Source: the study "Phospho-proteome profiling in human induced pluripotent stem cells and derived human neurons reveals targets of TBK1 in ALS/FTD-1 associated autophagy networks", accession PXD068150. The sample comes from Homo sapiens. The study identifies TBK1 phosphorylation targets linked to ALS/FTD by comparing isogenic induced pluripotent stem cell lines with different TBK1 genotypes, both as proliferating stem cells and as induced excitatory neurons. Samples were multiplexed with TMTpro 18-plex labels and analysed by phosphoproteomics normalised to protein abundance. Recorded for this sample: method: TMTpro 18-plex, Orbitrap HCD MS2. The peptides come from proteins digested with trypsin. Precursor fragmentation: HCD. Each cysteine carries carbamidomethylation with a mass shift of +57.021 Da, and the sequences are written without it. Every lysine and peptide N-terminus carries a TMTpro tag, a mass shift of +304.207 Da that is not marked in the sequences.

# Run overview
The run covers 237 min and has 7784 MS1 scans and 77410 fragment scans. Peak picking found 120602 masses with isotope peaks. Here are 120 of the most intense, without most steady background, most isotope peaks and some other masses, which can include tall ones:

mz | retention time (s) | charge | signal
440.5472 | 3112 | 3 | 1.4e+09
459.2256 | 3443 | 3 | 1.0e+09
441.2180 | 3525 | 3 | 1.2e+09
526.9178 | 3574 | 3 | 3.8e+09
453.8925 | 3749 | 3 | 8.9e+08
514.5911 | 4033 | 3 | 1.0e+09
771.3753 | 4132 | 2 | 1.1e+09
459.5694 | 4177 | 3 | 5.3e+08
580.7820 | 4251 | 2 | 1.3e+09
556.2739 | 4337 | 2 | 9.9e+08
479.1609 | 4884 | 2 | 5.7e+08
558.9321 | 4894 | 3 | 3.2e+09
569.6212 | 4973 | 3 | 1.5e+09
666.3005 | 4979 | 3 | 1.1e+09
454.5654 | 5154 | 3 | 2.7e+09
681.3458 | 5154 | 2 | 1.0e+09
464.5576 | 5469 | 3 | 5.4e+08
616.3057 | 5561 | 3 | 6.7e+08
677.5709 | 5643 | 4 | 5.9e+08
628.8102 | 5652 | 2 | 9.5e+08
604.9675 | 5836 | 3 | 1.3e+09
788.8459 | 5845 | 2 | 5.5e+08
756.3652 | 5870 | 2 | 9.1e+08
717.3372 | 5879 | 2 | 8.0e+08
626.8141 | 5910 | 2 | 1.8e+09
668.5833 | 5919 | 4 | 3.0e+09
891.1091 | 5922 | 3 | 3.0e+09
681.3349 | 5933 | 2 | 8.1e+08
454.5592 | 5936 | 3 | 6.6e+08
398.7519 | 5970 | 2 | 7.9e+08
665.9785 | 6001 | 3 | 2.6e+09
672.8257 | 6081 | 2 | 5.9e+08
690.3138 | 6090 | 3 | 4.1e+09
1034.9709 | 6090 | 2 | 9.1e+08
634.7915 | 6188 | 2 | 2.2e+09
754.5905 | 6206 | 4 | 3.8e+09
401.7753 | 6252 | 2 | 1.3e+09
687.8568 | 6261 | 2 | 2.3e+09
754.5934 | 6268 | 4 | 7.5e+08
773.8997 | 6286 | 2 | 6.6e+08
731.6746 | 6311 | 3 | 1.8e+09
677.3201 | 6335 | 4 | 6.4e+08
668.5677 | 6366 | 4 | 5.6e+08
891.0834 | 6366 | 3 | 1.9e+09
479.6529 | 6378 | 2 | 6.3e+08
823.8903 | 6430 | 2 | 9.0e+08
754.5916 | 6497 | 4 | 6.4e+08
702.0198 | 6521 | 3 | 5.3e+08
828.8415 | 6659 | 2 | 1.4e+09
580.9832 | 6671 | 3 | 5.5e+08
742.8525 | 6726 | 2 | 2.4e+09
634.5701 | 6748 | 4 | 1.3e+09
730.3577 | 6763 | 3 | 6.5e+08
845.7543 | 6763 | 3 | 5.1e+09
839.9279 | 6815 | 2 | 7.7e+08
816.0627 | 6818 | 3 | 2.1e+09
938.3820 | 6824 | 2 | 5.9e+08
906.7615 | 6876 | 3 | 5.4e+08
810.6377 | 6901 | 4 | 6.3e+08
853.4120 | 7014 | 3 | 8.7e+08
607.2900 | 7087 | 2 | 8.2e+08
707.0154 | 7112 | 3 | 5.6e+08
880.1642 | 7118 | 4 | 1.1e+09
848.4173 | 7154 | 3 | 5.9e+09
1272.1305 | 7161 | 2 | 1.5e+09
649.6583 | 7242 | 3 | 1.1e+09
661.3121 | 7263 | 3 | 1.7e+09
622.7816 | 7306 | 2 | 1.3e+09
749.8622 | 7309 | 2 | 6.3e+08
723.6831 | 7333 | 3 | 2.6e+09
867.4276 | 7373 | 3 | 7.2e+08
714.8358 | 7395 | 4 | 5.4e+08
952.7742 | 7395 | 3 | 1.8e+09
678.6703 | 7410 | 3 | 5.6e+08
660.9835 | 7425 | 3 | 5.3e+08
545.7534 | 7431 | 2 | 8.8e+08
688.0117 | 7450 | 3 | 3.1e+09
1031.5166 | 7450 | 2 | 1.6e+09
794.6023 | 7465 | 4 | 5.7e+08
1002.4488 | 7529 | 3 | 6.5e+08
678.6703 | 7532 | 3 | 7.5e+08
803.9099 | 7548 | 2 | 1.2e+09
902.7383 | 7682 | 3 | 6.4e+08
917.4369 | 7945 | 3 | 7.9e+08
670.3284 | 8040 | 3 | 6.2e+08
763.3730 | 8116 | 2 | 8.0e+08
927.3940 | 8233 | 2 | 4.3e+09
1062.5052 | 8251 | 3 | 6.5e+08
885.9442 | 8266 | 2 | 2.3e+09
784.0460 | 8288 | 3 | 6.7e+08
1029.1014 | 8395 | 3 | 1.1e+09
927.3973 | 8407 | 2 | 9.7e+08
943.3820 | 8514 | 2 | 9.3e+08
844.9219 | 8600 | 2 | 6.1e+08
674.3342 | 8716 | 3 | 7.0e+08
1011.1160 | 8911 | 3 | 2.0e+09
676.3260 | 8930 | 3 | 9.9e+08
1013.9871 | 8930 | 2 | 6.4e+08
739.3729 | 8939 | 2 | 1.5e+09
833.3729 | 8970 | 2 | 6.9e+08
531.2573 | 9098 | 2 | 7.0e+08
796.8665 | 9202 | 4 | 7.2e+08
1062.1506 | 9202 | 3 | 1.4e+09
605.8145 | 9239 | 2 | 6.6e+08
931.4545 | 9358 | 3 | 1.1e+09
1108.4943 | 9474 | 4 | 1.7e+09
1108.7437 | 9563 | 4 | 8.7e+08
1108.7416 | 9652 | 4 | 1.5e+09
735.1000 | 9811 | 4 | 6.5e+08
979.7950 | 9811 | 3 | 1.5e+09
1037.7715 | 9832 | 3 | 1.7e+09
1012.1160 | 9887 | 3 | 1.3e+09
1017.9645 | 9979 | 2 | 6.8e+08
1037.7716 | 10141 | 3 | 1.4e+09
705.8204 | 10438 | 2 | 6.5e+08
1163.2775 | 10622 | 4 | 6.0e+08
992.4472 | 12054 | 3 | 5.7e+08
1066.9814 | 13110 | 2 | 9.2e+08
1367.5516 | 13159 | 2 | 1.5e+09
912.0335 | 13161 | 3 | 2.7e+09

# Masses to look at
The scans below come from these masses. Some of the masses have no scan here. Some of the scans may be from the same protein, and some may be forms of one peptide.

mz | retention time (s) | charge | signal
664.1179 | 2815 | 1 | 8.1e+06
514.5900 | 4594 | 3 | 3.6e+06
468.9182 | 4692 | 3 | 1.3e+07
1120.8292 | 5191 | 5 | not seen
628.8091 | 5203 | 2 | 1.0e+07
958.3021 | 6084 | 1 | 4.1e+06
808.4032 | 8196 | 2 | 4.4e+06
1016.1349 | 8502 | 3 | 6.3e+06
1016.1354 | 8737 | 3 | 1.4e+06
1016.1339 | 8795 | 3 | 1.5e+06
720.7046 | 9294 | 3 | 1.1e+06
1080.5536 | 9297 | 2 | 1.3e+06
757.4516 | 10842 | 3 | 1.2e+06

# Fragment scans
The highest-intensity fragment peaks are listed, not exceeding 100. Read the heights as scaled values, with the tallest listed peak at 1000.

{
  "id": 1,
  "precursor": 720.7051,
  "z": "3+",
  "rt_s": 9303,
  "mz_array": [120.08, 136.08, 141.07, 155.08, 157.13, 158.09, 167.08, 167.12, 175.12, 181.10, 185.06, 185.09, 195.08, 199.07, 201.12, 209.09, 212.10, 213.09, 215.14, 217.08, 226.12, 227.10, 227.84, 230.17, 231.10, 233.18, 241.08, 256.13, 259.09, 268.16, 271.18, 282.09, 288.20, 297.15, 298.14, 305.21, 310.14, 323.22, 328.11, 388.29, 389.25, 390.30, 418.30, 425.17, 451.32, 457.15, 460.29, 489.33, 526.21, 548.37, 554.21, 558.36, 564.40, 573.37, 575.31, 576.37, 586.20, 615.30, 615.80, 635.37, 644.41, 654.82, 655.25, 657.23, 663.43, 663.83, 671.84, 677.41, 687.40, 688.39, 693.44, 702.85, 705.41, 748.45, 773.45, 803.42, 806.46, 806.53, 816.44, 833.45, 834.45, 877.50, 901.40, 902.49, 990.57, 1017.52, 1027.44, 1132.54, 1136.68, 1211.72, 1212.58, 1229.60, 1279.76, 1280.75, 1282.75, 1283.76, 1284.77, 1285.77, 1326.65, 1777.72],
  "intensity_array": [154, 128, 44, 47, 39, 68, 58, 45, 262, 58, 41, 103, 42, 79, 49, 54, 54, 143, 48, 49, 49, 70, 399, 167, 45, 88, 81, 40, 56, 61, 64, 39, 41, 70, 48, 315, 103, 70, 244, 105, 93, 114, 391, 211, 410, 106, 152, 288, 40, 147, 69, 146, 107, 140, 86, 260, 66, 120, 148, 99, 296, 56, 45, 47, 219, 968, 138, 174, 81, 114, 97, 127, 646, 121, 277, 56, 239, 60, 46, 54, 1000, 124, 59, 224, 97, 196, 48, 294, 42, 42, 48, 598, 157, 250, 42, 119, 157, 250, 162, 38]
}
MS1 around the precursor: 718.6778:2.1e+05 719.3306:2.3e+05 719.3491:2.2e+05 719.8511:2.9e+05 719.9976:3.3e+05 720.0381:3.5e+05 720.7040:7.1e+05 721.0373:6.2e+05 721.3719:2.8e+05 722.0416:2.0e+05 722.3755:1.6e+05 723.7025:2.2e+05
Fragment matches:
175.12 → y1 +R
288.20 → y2 +I
389.25 → y3 +T
460.29 → y4 +A
573.37 → y5 +L
644.41 → y6 +A
773.45 → y7 +E
902.49 → y8 +E
1017.52 → y9 +D
1132.54 → y10 +D
1229.60 → y11 +P
615.30 → y11(2+)
1326.65 → y12 +P
663.83 → y12(2+)
418.30 → b1 +L
489.33 → b2 +A
576.37 → b3 +S
705.41 → b4 +E
834.45 → b5 +E
158.09 → y1-17
271.18 → y2-17
654.82 → y12-18(2+)
558.36 → b3-18
687.40 → b4-18
816.44 → b5-18
390.30 → a1
548.37 → a3
677.41 → a4
806.46 → a5
185.09 → PD-28 internal
199.07 → SE-18 internal
209.09 → EP-18 internal
213.09 → PD internal
215.14 → TI internal
217.08 → SE internal
227.10 → EP internal
231.10 → EE-28 internal
241.08 → EE-18 internal
259.09 → EE internal
310.14 → PPD internal
328.11 → PDD internal
425.17 → PPDD internal
457.15 → PDDE internal
554.21 → PPDDE internal
586.20 → PDDEE internal
657.23 → PDDEEA internal
305.21 → cleaved tag
615.80 → y11(2+) M+1
Possible sequences:
- LASEEPPDDEEALATIR [0.99]

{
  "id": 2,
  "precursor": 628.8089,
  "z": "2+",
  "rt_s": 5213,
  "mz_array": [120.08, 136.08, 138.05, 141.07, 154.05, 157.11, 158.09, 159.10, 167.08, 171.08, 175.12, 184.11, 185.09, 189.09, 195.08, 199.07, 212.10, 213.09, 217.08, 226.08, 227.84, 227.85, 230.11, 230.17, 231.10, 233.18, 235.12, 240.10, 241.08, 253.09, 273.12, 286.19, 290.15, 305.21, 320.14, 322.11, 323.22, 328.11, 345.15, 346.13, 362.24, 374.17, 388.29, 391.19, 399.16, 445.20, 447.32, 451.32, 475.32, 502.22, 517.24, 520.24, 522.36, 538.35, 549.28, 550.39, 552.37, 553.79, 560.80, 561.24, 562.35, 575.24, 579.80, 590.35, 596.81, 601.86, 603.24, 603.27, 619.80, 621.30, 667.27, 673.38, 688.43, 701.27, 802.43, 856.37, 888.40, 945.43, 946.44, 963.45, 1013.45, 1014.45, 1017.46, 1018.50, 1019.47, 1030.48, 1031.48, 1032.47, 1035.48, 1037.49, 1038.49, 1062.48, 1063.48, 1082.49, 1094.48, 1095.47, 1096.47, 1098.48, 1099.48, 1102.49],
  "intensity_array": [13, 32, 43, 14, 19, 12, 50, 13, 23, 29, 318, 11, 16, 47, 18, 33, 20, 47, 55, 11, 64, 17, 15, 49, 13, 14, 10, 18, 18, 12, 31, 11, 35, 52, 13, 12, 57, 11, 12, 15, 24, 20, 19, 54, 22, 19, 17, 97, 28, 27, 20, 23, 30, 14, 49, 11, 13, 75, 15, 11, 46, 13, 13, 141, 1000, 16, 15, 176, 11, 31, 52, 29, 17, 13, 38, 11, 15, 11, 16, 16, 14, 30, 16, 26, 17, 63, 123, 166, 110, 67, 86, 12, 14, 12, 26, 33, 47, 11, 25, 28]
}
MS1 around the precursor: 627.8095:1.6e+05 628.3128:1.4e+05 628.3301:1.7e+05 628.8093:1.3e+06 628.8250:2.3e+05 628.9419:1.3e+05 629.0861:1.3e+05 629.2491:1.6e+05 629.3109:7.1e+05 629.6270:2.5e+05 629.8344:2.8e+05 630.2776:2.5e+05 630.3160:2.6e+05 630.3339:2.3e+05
Fragment matches:
175.12 → y1 +R
290.15 → y2 +D
391.19 → y3 +T
520.24 → y4 +E
667.27 → y5 +M[Oxidation]
362.24 → b1 +G
475.32 → b2 +L
590.35 → b3 +D
1082.49 → b7
157.11 → y1-18
158.09 → y1-17
273.12 → y2-17
374.17 → y3-17
502.22 → y4-18
603.27 → y5-64
673.38 → b4-64
802.43 → b5-64
1018.50 → b7-64
447.32 → a2
562.35 → a3
596.81 → precursor-64(2+)
619.80 → precursor-18(2+)
305.21 → cleaved tag
Possible sequences:
- GLDM[Oxidation]ETDR [0.99]

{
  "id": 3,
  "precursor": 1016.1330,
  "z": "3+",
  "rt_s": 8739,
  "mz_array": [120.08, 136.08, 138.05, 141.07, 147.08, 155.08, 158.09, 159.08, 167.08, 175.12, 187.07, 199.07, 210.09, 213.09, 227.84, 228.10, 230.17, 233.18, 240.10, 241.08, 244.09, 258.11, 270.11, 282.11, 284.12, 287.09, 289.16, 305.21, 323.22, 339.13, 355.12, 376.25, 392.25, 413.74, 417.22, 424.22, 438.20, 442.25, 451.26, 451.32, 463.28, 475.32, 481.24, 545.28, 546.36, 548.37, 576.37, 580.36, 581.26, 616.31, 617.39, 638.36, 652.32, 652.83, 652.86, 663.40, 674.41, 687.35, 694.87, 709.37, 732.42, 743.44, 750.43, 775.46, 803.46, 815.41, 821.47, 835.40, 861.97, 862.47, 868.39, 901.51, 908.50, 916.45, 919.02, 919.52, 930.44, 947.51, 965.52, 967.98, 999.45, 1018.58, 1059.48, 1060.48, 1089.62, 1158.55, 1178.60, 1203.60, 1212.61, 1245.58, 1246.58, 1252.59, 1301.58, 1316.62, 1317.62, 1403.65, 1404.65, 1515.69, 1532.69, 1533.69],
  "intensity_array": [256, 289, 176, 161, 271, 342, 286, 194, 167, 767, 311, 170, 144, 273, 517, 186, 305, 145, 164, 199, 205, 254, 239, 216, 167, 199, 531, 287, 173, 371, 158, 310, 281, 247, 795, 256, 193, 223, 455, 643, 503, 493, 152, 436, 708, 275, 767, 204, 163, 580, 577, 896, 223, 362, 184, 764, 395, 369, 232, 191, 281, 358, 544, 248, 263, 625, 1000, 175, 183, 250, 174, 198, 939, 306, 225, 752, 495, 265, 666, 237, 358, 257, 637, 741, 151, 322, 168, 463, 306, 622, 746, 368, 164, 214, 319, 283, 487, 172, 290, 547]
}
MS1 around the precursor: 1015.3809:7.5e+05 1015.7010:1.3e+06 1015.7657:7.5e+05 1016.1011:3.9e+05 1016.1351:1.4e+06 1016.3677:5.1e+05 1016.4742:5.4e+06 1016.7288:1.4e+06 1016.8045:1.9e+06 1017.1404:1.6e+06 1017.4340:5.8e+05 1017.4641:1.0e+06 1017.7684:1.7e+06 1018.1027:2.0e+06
Fragment matches:
175.12 → y1 +R
289.16 → y3 +GG
417.22 → y5 +GA
545.28 → y6 +Q
616.31 → y7 +A
687.35 → y8 +A
815.41 → y9 +Q
930.44 → y10 +D
1059.48 → y11 +E
1158.55 → y12 +V
1245.58 → y13 +S
1316.62 → y14 +A
1403.65 → y15 +S
1532.69 → y16 +E
392.25 → b1 +S
463.28 → b2 +A
576.37 → b3 +L
663.40 → b4 +S
750.43 → b5 +S
821.47 → b6 +A
908.50 → b7 +S
965.52 → b8 +G
158.09 → y1-17
732.42 → b5-18
803.46 → b6-18
947.51 → b8-18
548.37 → a3
270.11 → GPD internal
305.21 → cleaved tag
1060.48 → y11 M+1
1246.58 → y13 M+1
1317.62 → y14 M+1
Possible sequences:
- SALSSASGPDS[Phospho]GIESASVEDQAAQGAGGR [0.99]

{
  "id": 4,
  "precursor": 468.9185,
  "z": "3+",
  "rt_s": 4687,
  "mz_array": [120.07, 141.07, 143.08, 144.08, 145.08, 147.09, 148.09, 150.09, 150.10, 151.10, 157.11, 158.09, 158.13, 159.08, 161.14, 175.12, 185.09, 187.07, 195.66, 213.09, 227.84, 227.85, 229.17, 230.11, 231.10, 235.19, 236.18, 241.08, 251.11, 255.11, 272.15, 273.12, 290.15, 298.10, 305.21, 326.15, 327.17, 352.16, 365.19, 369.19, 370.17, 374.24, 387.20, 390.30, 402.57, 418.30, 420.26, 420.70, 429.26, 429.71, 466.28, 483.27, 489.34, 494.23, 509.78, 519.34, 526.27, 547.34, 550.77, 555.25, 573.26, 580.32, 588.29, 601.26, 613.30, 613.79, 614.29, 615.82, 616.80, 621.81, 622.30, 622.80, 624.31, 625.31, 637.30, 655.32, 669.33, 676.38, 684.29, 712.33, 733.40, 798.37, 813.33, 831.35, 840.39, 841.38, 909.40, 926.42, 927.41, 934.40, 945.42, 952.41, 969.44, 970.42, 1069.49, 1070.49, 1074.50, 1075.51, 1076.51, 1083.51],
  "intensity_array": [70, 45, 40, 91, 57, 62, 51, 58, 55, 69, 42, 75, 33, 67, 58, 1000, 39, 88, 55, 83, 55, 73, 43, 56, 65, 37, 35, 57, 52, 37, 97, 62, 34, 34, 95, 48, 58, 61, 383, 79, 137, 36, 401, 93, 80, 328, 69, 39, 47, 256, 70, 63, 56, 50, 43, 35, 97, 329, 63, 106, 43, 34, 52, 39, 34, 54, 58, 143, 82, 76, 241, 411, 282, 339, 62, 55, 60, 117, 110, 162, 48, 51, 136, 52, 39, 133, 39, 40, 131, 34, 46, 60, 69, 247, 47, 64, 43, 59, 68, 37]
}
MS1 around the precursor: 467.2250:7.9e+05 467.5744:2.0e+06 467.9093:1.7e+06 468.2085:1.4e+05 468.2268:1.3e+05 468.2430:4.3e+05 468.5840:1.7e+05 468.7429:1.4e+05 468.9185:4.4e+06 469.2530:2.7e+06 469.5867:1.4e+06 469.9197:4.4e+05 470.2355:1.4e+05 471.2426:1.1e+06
Fragment matches:
175.12 → y1 +R
290.15 → y2 +D
387.20 → y3 +P
272.15 → y4(2+) +R
365.19 → y6(2+) +GE
429.71 → y7(2+) +E
494.23 → y8(2+) +E
418.30 → b1 +I
547.34 → b2 +E
676.38 → b3 +E
733.40 → b4 +G
509.78 → b6(2+) +ER
615.82 → b8(2+) +PD
157.11 → y1-18
158.09 → y1-17
273.12 → y2-17
369.19 → y3-18
370.17 → y3-17
526.27 → y4-17
655.32 → y5-17
712.33 → y6-17
840.39 → y7-18
841.38 → y7-17
420.70 → y7-18(2+)
969.44 → y8-18
970.42 → y8-17
390.30 → a1
519.34 → a2
159.08 → EG-28 internal
185.09 → PD-28 internal
187.07 → EG internal
213.09 → PD internal
305.21 → cleaved tag
Possible sequences:
- IEEGERPDR [0.99]

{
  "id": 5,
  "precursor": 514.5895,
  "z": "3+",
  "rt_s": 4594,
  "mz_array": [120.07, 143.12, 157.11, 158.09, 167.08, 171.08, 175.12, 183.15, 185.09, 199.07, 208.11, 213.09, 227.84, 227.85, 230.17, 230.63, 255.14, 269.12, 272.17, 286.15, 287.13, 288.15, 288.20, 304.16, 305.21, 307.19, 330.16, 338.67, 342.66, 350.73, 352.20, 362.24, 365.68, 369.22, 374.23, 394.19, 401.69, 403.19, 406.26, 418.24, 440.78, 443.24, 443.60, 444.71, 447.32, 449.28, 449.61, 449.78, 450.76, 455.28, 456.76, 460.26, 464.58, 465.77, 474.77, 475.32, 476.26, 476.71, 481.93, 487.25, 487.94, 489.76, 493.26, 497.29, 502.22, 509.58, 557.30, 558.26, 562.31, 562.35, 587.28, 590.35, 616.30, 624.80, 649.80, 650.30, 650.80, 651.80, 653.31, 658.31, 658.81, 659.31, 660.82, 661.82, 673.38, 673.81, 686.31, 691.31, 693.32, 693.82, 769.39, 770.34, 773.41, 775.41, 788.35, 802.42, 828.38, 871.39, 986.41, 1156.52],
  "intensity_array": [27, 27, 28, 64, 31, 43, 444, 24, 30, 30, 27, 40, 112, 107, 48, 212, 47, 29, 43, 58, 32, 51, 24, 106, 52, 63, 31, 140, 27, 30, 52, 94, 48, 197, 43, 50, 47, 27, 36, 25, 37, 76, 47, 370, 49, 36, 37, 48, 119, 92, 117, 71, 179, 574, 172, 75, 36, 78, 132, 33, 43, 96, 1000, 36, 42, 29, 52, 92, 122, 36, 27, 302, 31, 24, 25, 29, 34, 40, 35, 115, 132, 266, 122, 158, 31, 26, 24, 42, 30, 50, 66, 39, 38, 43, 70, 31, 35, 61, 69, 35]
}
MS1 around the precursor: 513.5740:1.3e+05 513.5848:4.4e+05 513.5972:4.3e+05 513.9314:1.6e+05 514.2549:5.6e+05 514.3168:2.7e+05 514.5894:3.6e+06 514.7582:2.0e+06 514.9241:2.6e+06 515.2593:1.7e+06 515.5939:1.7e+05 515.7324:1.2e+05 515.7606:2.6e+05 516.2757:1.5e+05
Compared with scan 2, this peptide measures about 285.14 Da heavier. Shared peaks include scan 2's b1, b2, b3 and y1.
Fragment matches:
175.12 → y1 +R
304.16 → y2 +E
460.26 → y3 +R
230.63 → y3(2+)
288.15 → y4(2+) +D
338.67 → y5(2+) +T
403.19 → y6(2+) +E
476.71 → y7(2+) +M[Oxidation]
362.24 → b1 +G
475.32 → b2 +L
590.35 → b3 +D
157.11 → y1-18
158.09 → y1-17
286.15 → y2-18
287.13 → y2-17
443.24 → y3-17
558.26 → y4-17
659.31 → y5-17
330.16 → y5-17(2+)
788.35 → y6-17
394.19 → y6-18(2+)
444.71 → y7-64(2+)
673.38 → b4-64
802.42 → b5-64
447.32 → a2
562.35 → a3
493.26 → precursor-64(3+)
502.22 → ETDR internal
305.21 → cleaved tag
Possible sequences:
- GLDM[Oxidation]ETDRER [0.99]

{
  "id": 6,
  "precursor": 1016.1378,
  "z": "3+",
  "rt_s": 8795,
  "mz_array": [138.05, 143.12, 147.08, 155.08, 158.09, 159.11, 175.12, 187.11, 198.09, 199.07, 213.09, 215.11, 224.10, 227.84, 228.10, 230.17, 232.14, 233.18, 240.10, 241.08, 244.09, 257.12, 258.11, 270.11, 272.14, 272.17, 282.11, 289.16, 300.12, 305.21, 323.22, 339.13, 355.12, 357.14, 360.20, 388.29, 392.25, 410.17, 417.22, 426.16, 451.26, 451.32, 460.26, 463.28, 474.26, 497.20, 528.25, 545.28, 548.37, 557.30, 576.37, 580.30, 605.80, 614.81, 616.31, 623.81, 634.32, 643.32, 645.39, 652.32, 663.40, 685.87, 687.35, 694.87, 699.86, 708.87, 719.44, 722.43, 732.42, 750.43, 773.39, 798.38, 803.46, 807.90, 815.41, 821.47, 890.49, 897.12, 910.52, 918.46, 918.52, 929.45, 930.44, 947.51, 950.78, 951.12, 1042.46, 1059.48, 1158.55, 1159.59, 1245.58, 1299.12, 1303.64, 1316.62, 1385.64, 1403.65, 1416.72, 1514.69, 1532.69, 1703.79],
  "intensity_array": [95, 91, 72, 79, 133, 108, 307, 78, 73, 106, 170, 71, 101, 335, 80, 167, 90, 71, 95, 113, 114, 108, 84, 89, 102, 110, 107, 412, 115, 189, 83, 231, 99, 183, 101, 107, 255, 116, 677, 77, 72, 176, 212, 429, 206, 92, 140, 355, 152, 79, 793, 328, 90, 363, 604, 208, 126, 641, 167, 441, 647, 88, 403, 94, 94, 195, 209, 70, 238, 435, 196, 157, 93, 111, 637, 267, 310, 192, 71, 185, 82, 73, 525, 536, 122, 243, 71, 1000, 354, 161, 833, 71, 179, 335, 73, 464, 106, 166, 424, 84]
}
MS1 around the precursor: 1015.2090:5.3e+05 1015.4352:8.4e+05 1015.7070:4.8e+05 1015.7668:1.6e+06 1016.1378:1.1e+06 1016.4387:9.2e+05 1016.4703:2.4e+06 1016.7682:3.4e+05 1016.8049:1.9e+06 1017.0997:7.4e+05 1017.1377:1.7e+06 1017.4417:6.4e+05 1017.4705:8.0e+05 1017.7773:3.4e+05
The same precursor as scan 3. A modification may sit on another residue here, which would move the fragments between the two sites. Recurring here: that scan's y9, y10, y11, y12, y13, y14, y15 and y16.
Fragment matches:
175.12 → y1 +R
232.14 → y2 +G
289.16 → y3 +G
360.20 → y4 +A
417.22 → y5 +G
545.28 → y6 +Q
616.31 → y7 +A
687.35 → y8 +A
815.41 → y9 +Q
930.44 → y10 +D
1059.48 → y11 +E
1158.55 → y12 +V
1245.58 → y13 +S
1316.62 → y14 +A
1403.65 → y15 +S
1532.69 → y16 +E
392.25 → b1 +S
463.28 → b2 +A
576.37 → b3 +L
663.40 → b4 +S
750.43 → b5 +S
821.47 → b6 +A
1514.69 → b13
158.09 → y1-17
215.11 → y2-17
272.14 → y3-17
528.25 → y6-17
798.38 → y9-17
1042.46 → y11-17
1385.64 → y15-18
645.39 → b4-18
732.42 → b5-18
803.46 → b6-18
890.49 → b7-98
947.51 → b8-98
1159.59 → b10-98
1303.64 → b12-98
1416.72 → b13-98
548.37 → a3
722.43 → a5
155.08 → GP internal
159.11 → SV-28 internal
187.11 → SV internal
213.09 → PD internal
244.09 → DQ internal
257.12 → AQG internal
270.11 → GPD internal
282.11 → PDS-18 internal
300.12 → PDS internal
357.14 → GPDS internal
305.21 → cleaved tag
Possible sequences:
- SALSSAS[Phospho]GPDSGIESASVEDQAAQGAGGR [0.99]

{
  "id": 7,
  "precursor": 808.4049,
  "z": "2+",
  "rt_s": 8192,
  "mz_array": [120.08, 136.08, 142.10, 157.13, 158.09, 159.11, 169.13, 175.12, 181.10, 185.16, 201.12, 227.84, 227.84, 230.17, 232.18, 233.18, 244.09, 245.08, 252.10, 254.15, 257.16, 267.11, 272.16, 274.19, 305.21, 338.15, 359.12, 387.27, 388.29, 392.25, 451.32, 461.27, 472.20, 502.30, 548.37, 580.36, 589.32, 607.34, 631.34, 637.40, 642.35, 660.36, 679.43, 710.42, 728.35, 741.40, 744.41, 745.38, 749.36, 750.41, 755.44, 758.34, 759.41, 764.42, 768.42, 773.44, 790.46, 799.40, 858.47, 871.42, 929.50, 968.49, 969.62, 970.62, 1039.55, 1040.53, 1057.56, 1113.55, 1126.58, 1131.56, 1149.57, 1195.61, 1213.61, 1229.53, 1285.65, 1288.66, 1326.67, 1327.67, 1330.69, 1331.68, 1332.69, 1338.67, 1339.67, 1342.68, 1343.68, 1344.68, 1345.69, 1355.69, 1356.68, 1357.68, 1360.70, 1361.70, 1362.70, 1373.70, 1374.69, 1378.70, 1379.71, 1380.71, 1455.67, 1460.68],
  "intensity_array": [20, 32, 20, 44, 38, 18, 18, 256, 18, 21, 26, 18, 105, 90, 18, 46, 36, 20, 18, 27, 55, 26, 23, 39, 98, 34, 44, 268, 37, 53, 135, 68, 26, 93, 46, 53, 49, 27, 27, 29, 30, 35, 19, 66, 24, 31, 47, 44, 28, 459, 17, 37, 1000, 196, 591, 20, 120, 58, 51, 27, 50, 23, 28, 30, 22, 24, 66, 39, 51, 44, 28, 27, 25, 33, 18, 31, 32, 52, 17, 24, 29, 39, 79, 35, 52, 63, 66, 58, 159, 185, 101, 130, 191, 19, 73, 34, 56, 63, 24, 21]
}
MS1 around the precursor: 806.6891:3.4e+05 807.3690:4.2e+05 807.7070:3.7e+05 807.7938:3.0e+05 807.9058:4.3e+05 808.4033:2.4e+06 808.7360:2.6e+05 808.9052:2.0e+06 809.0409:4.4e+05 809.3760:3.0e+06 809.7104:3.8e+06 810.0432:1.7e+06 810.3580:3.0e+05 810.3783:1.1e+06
Fragment matches:
175.12 → y1 +R
274.19 → y2 +V
387.27 → y3 +I
502.30 → y4 +D
631.34 → y5 +E
745.38 → y6 +N
858.47 → y7 +L
929.50 → y8 +A
1057.56 → y9 +Q
392.25 → b1 +S
758.34 → b4 +S[Phospho]QA
871.42 → b5 +L
1229.53 → b8 +NED
158.09 → y1-17
257.16 → y2-17
728.35 → y6-17
1039.55 → y9-18
1040.53 → y9-17
1126.58 → y10-98
461.27 → b2-98
589.32 → b3-98
660.36 → b4-98
773.44 → b5-98
1131.56 → b8-98
759.41 → precursor-98(2+)
799.40 → precursor-18(2+)
359.12 → NED internal
472.20 → LNED internal
305.21 → cleaved tag
Possible sequences:
- SS[Phospho]QALNEDIVR [0.99]

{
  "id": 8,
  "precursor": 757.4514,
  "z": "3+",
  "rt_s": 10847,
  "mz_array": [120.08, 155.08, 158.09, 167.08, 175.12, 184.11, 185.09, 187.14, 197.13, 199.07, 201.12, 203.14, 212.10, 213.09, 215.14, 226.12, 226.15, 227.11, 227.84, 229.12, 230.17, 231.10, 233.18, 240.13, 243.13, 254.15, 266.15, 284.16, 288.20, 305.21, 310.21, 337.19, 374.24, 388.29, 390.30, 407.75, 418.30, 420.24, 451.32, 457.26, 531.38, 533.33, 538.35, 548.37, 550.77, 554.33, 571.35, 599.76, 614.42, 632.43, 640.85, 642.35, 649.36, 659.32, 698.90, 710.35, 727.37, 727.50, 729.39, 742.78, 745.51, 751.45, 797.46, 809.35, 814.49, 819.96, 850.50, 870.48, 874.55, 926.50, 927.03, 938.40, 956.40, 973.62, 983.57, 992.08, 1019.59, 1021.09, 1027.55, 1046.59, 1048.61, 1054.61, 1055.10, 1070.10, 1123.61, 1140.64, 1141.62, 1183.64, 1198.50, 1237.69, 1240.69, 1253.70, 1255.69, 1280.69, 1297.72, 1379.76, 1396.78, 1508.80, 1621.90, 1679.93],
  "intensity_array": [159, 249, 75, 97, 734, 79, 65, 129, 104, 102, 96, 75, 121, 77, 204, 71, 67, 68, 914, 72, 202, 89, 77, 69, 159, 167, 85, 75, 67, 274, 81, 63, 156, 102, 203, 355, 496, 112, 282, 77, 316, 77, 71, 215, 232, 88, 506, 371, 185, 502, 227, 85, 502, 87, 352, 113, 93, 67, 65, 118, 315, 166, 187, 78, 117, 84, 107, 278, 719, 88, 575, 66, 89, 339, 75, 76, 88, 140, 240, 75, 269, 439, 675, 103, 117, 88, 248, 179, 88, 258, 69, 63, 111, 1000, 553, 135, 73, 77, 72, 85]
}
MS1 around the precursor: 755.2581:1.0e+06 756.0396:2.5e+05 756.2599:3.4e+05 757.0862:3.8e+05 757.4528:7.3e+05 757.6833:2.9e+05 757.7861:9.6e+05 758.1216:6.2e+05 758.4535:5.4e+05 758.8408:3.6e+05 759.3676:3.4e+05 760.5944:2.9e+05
Fragment matches:
175.12 → y1 +R
288.20 → y2 +L
571.35 → y5 +PSV
814.49 → y7 +SR
407.75 → y7(2+)
1297.72 → y12
649.36 → y12(2+)
1396.78 → y13 +V
698.90 → y13(2+)
819.96 → y15(2+) +LE
870.48 → y16(2+) +T
927.03 → y17(2+) +L
418.30 → b1 +L
531.38 → b2 +L
632.43 → b3 +T
745.51 → b4 +L
874.55 → b5 +E
973.62 → b6 +V
850.50 → b13(2+)
992.08 → b16(2+) +PSV
1048.61 → b17(2+) +L
158.09 → y1-17
554.33 → y5-17
797.46 → y7-17
926.50 → y8-17
1027.55 → y9-17
1183.64 → y11-17
1280.69 → y12-17
640.85 → y12-17(2+)
1379.76 → y13-17
1508.80 → y14-17
1621.90 → y15-17
614.42 → b3-18
727.50 → b4-18
983.57 → b16-17(2+)
390.30 → a1
751.45 → precursor-18(3+)
155.08 → PG internal
167.08 → PS-18 internal
185.09 → PS internal
187.14 → LT-28 internal
197.13 → VP internal
201.12 → VT internal
213.09 → TE-18 internal
215.14 → LT internal
229.12 → EV internal
231.10 → TE internal
243.13 → LE internal
254.15 → VPG internal
266.15 → PSV-18 internal
284.16 → PSV internal
457.26 → LTLE internal
305.21 → cleaved tag
Possible sequences:
- LLTLEVPGVTESRPSVLR [0.99]

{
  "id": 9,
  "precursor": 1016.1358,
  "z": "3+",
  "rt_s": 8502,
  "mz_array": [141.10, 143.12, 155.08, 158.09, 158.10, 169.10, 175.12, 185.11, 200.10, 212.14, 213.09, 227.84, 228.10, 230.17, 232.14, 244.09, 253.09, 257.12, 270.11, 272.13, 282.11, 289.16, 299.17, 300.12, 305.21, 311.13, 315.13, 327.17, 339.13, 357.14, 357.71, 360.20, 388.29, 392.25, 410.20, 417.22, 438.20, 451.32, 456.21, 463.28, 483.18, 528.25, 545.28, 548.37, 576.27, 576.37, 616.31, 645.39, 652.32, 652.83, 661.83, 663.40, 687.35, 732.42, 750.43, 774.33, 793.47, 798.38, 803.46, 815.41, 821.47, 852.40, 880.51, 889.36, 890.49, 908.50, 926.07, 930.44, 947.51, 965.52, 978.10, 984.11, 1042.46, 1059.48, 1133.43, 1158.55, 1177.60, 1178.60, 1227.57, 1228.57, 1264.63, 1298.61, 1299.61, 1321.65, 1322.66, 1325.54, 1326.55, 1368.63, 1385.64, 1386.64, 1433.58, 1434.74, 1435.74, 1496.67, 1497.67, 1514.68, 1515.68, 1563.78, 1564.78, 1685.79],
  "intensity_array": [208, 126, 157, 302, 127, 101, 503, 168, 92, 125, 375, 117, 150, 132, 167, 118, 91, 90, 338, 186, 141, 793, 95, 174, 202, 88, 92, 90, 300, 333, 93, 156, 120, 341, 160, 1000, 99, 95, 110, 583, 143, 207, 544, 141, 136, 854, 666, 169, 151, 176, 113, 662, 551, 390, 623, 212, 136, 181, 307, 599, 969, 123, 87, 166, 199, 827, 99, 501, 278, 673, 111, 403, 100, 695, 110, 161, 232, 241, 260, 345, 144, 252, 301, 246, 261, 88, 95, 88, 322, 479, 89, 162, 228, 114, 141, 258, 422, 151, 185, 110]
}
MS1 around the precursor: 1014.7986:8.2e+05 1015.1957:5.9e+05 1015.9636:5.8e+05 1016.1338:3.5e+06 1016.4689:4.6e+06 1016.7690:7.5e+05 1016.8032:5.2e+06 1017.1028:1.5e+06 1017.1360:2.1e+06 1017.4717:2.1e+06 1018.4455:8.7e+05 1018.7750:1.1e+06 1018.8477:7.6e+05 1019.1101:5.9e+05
Same precursor as scan 6, but 5 min earlier. A modification may sit on another residue here, which would move the fragments between the two sites. Shared peaks include scan 6's y5, y6, y7, y8, y9, y10, y11 and y12.
Fragment matches:
175.12 → y1 +R
232.14 → y2 +G
289.16 → y3 +G
360.20 → y4 +A
417.22 → y5 +G
545.28 → y6 +Q
616.31 → y7 +A
687.35 → y8 +A
815.41 → y9 +Q
930.44 → y10 +D
1059.48 → y11 +E
1158.55 → y12 +V
1325.54 → y13 +S[Phospho]
392.25 → b1 +S
463.28 → b2 +A
576.37 → b3 +L
663.40 → b4 +S
750.43 → b5 +S
821.47 → b6 +A
908.50 → b7 +S
965.52 → b8 +G
1177.60 → b10 +PD
1264.63 → b11 +S
1321.65 → b12 +G
1434.74 → b13 +I
1563.78 → b14 +E
158.09 → y1-17
272.13 → y3-17
528.25 → y6-17
798.38 → y9-17
1042.46 → y11-17
1227.57 → y13-98
1298.61 → y14-98
1385.64 → y15-98
1514.68 → y16-98
645.39 → b4-18
732.42 → b5-18
803.46 → b6-18
890.49 → b7-18
947.51 → b8-18
548.37 → a3
793.47 → a6
880.51 → a7
155.08 → GP internal
200.10 → QA internal
213.09 → PD internal
244.09 → DQ internal
257.12 → AQG internal
270.11 → GPD internal
282.11 → PDS-18 internal
300.12 → PDS internal
315.13 → DQA internal
357.14 → SGPD internal
305.21 → cleaved tag
1178.60 → b10 M+1
1228.57 → y13-98 M+1
1299.61 → y14-98 M+1
1322.66 → b12 M+1
1326.55 → y13 M+1
1386.64 → y15-98 M+1
1435.74 → b13 M+1
1515.68 → y16-98 M+1
1564.78 → b14 M+1
Possible sequences:
- SALSSASGPDSGIESAS[Phospho]VEDQAAQGAGGR [0.99]

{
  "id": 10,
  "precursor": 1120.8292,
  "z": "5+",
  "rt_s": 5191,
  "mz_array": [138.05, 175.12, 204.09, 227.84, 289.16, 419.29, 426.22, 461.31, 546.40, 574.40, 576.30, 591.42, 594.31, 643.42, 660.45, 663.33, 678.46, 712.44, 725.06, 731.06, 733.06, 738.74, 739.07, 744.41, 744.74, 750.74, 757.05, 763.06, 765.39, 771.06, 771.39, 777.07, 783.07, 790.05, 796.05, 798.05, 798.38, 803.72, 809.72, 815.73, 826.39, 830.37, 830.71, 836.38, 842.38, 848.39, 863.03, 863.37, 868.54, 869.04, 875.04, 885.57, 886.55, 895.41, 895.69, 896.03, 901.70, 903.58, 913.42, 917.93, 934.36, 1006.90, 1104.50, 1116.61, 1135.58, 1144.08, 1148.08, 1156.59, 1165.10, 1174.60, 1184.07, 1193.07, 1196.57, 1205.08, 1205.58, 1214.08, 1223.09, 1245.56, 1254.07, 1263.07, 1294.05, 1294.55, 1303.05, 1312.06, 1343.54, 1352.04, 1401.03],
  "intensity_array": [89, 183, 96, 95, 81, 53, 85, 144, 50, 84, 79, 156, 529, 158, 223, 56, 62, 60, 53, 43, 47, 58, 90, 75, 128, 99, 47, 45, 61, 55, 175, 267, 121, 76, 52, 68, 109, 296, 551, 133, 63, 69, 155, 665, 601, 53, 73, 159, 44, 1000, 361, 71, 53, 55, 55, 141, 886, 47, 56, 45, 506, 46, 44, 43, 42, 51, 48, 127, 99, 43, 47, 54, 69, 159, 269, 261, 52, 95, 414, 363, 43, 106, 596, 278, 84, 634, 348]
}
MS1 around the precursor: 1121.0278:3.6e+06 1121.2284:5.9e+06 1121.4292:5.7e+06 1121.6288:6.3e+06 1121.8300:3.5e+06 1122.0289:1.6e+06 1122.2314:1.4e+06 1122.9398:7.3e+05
Fragment matches: -
Possible sequences: not identified

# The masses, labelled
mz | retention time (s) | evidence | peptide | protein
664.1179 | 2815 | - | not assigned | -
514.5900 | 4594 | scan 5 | GLDM[Oxidation]ETDRER | MOV10
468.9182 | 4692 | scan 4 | IEEGERPDR | MOV10
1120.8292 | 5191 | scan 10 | not assigned | -
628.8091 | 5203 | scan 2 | GLDM[Oxidation]ETDR | MOV10
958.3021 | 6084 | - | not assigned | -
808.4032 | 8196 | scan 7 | SS[Phospho]QALNEDIVR | KIF7
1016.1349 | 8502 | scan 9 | SALSSASGPDSGIESAS[Phospho]VEDQAAQGAGGR | KIF7
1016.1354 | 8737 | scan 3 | SALSSASGPDS[Phospho]GIESASVEDQAAQGAGGR | KIF7
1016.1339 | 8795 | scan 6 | SALSSAS[Phospho]GPDSGIESASVEDQAAQGAGGR | KIF7
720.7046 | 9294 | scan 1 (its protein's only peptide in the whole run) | LASEEPPDDEEALATIR | ATXN10 (rests on one peptide)
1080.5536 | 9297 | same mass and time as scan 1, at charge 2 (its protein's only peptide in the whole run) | LASEEPPDDEEALATIR | ATXN10 (rests on one peptide)
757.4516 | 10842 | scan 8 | LLTLEVPGVTESRPSVLR | MOV10

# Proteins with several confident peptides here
- Scans 2, 4, 5 and 8: 4 peptides of Helicase MOV-10 (MOV10, Q9HCE1). These scans cover residues 25-34, 271-279 and 376-393 of its 1003 residues.
- Scans 3, 6, 7 and 9: 2 peptides of Kinesin-like protein KIF7 (KIF7, Q2M1P5). These scans cover residues 452-480 and 963-973 of its 1343 residues.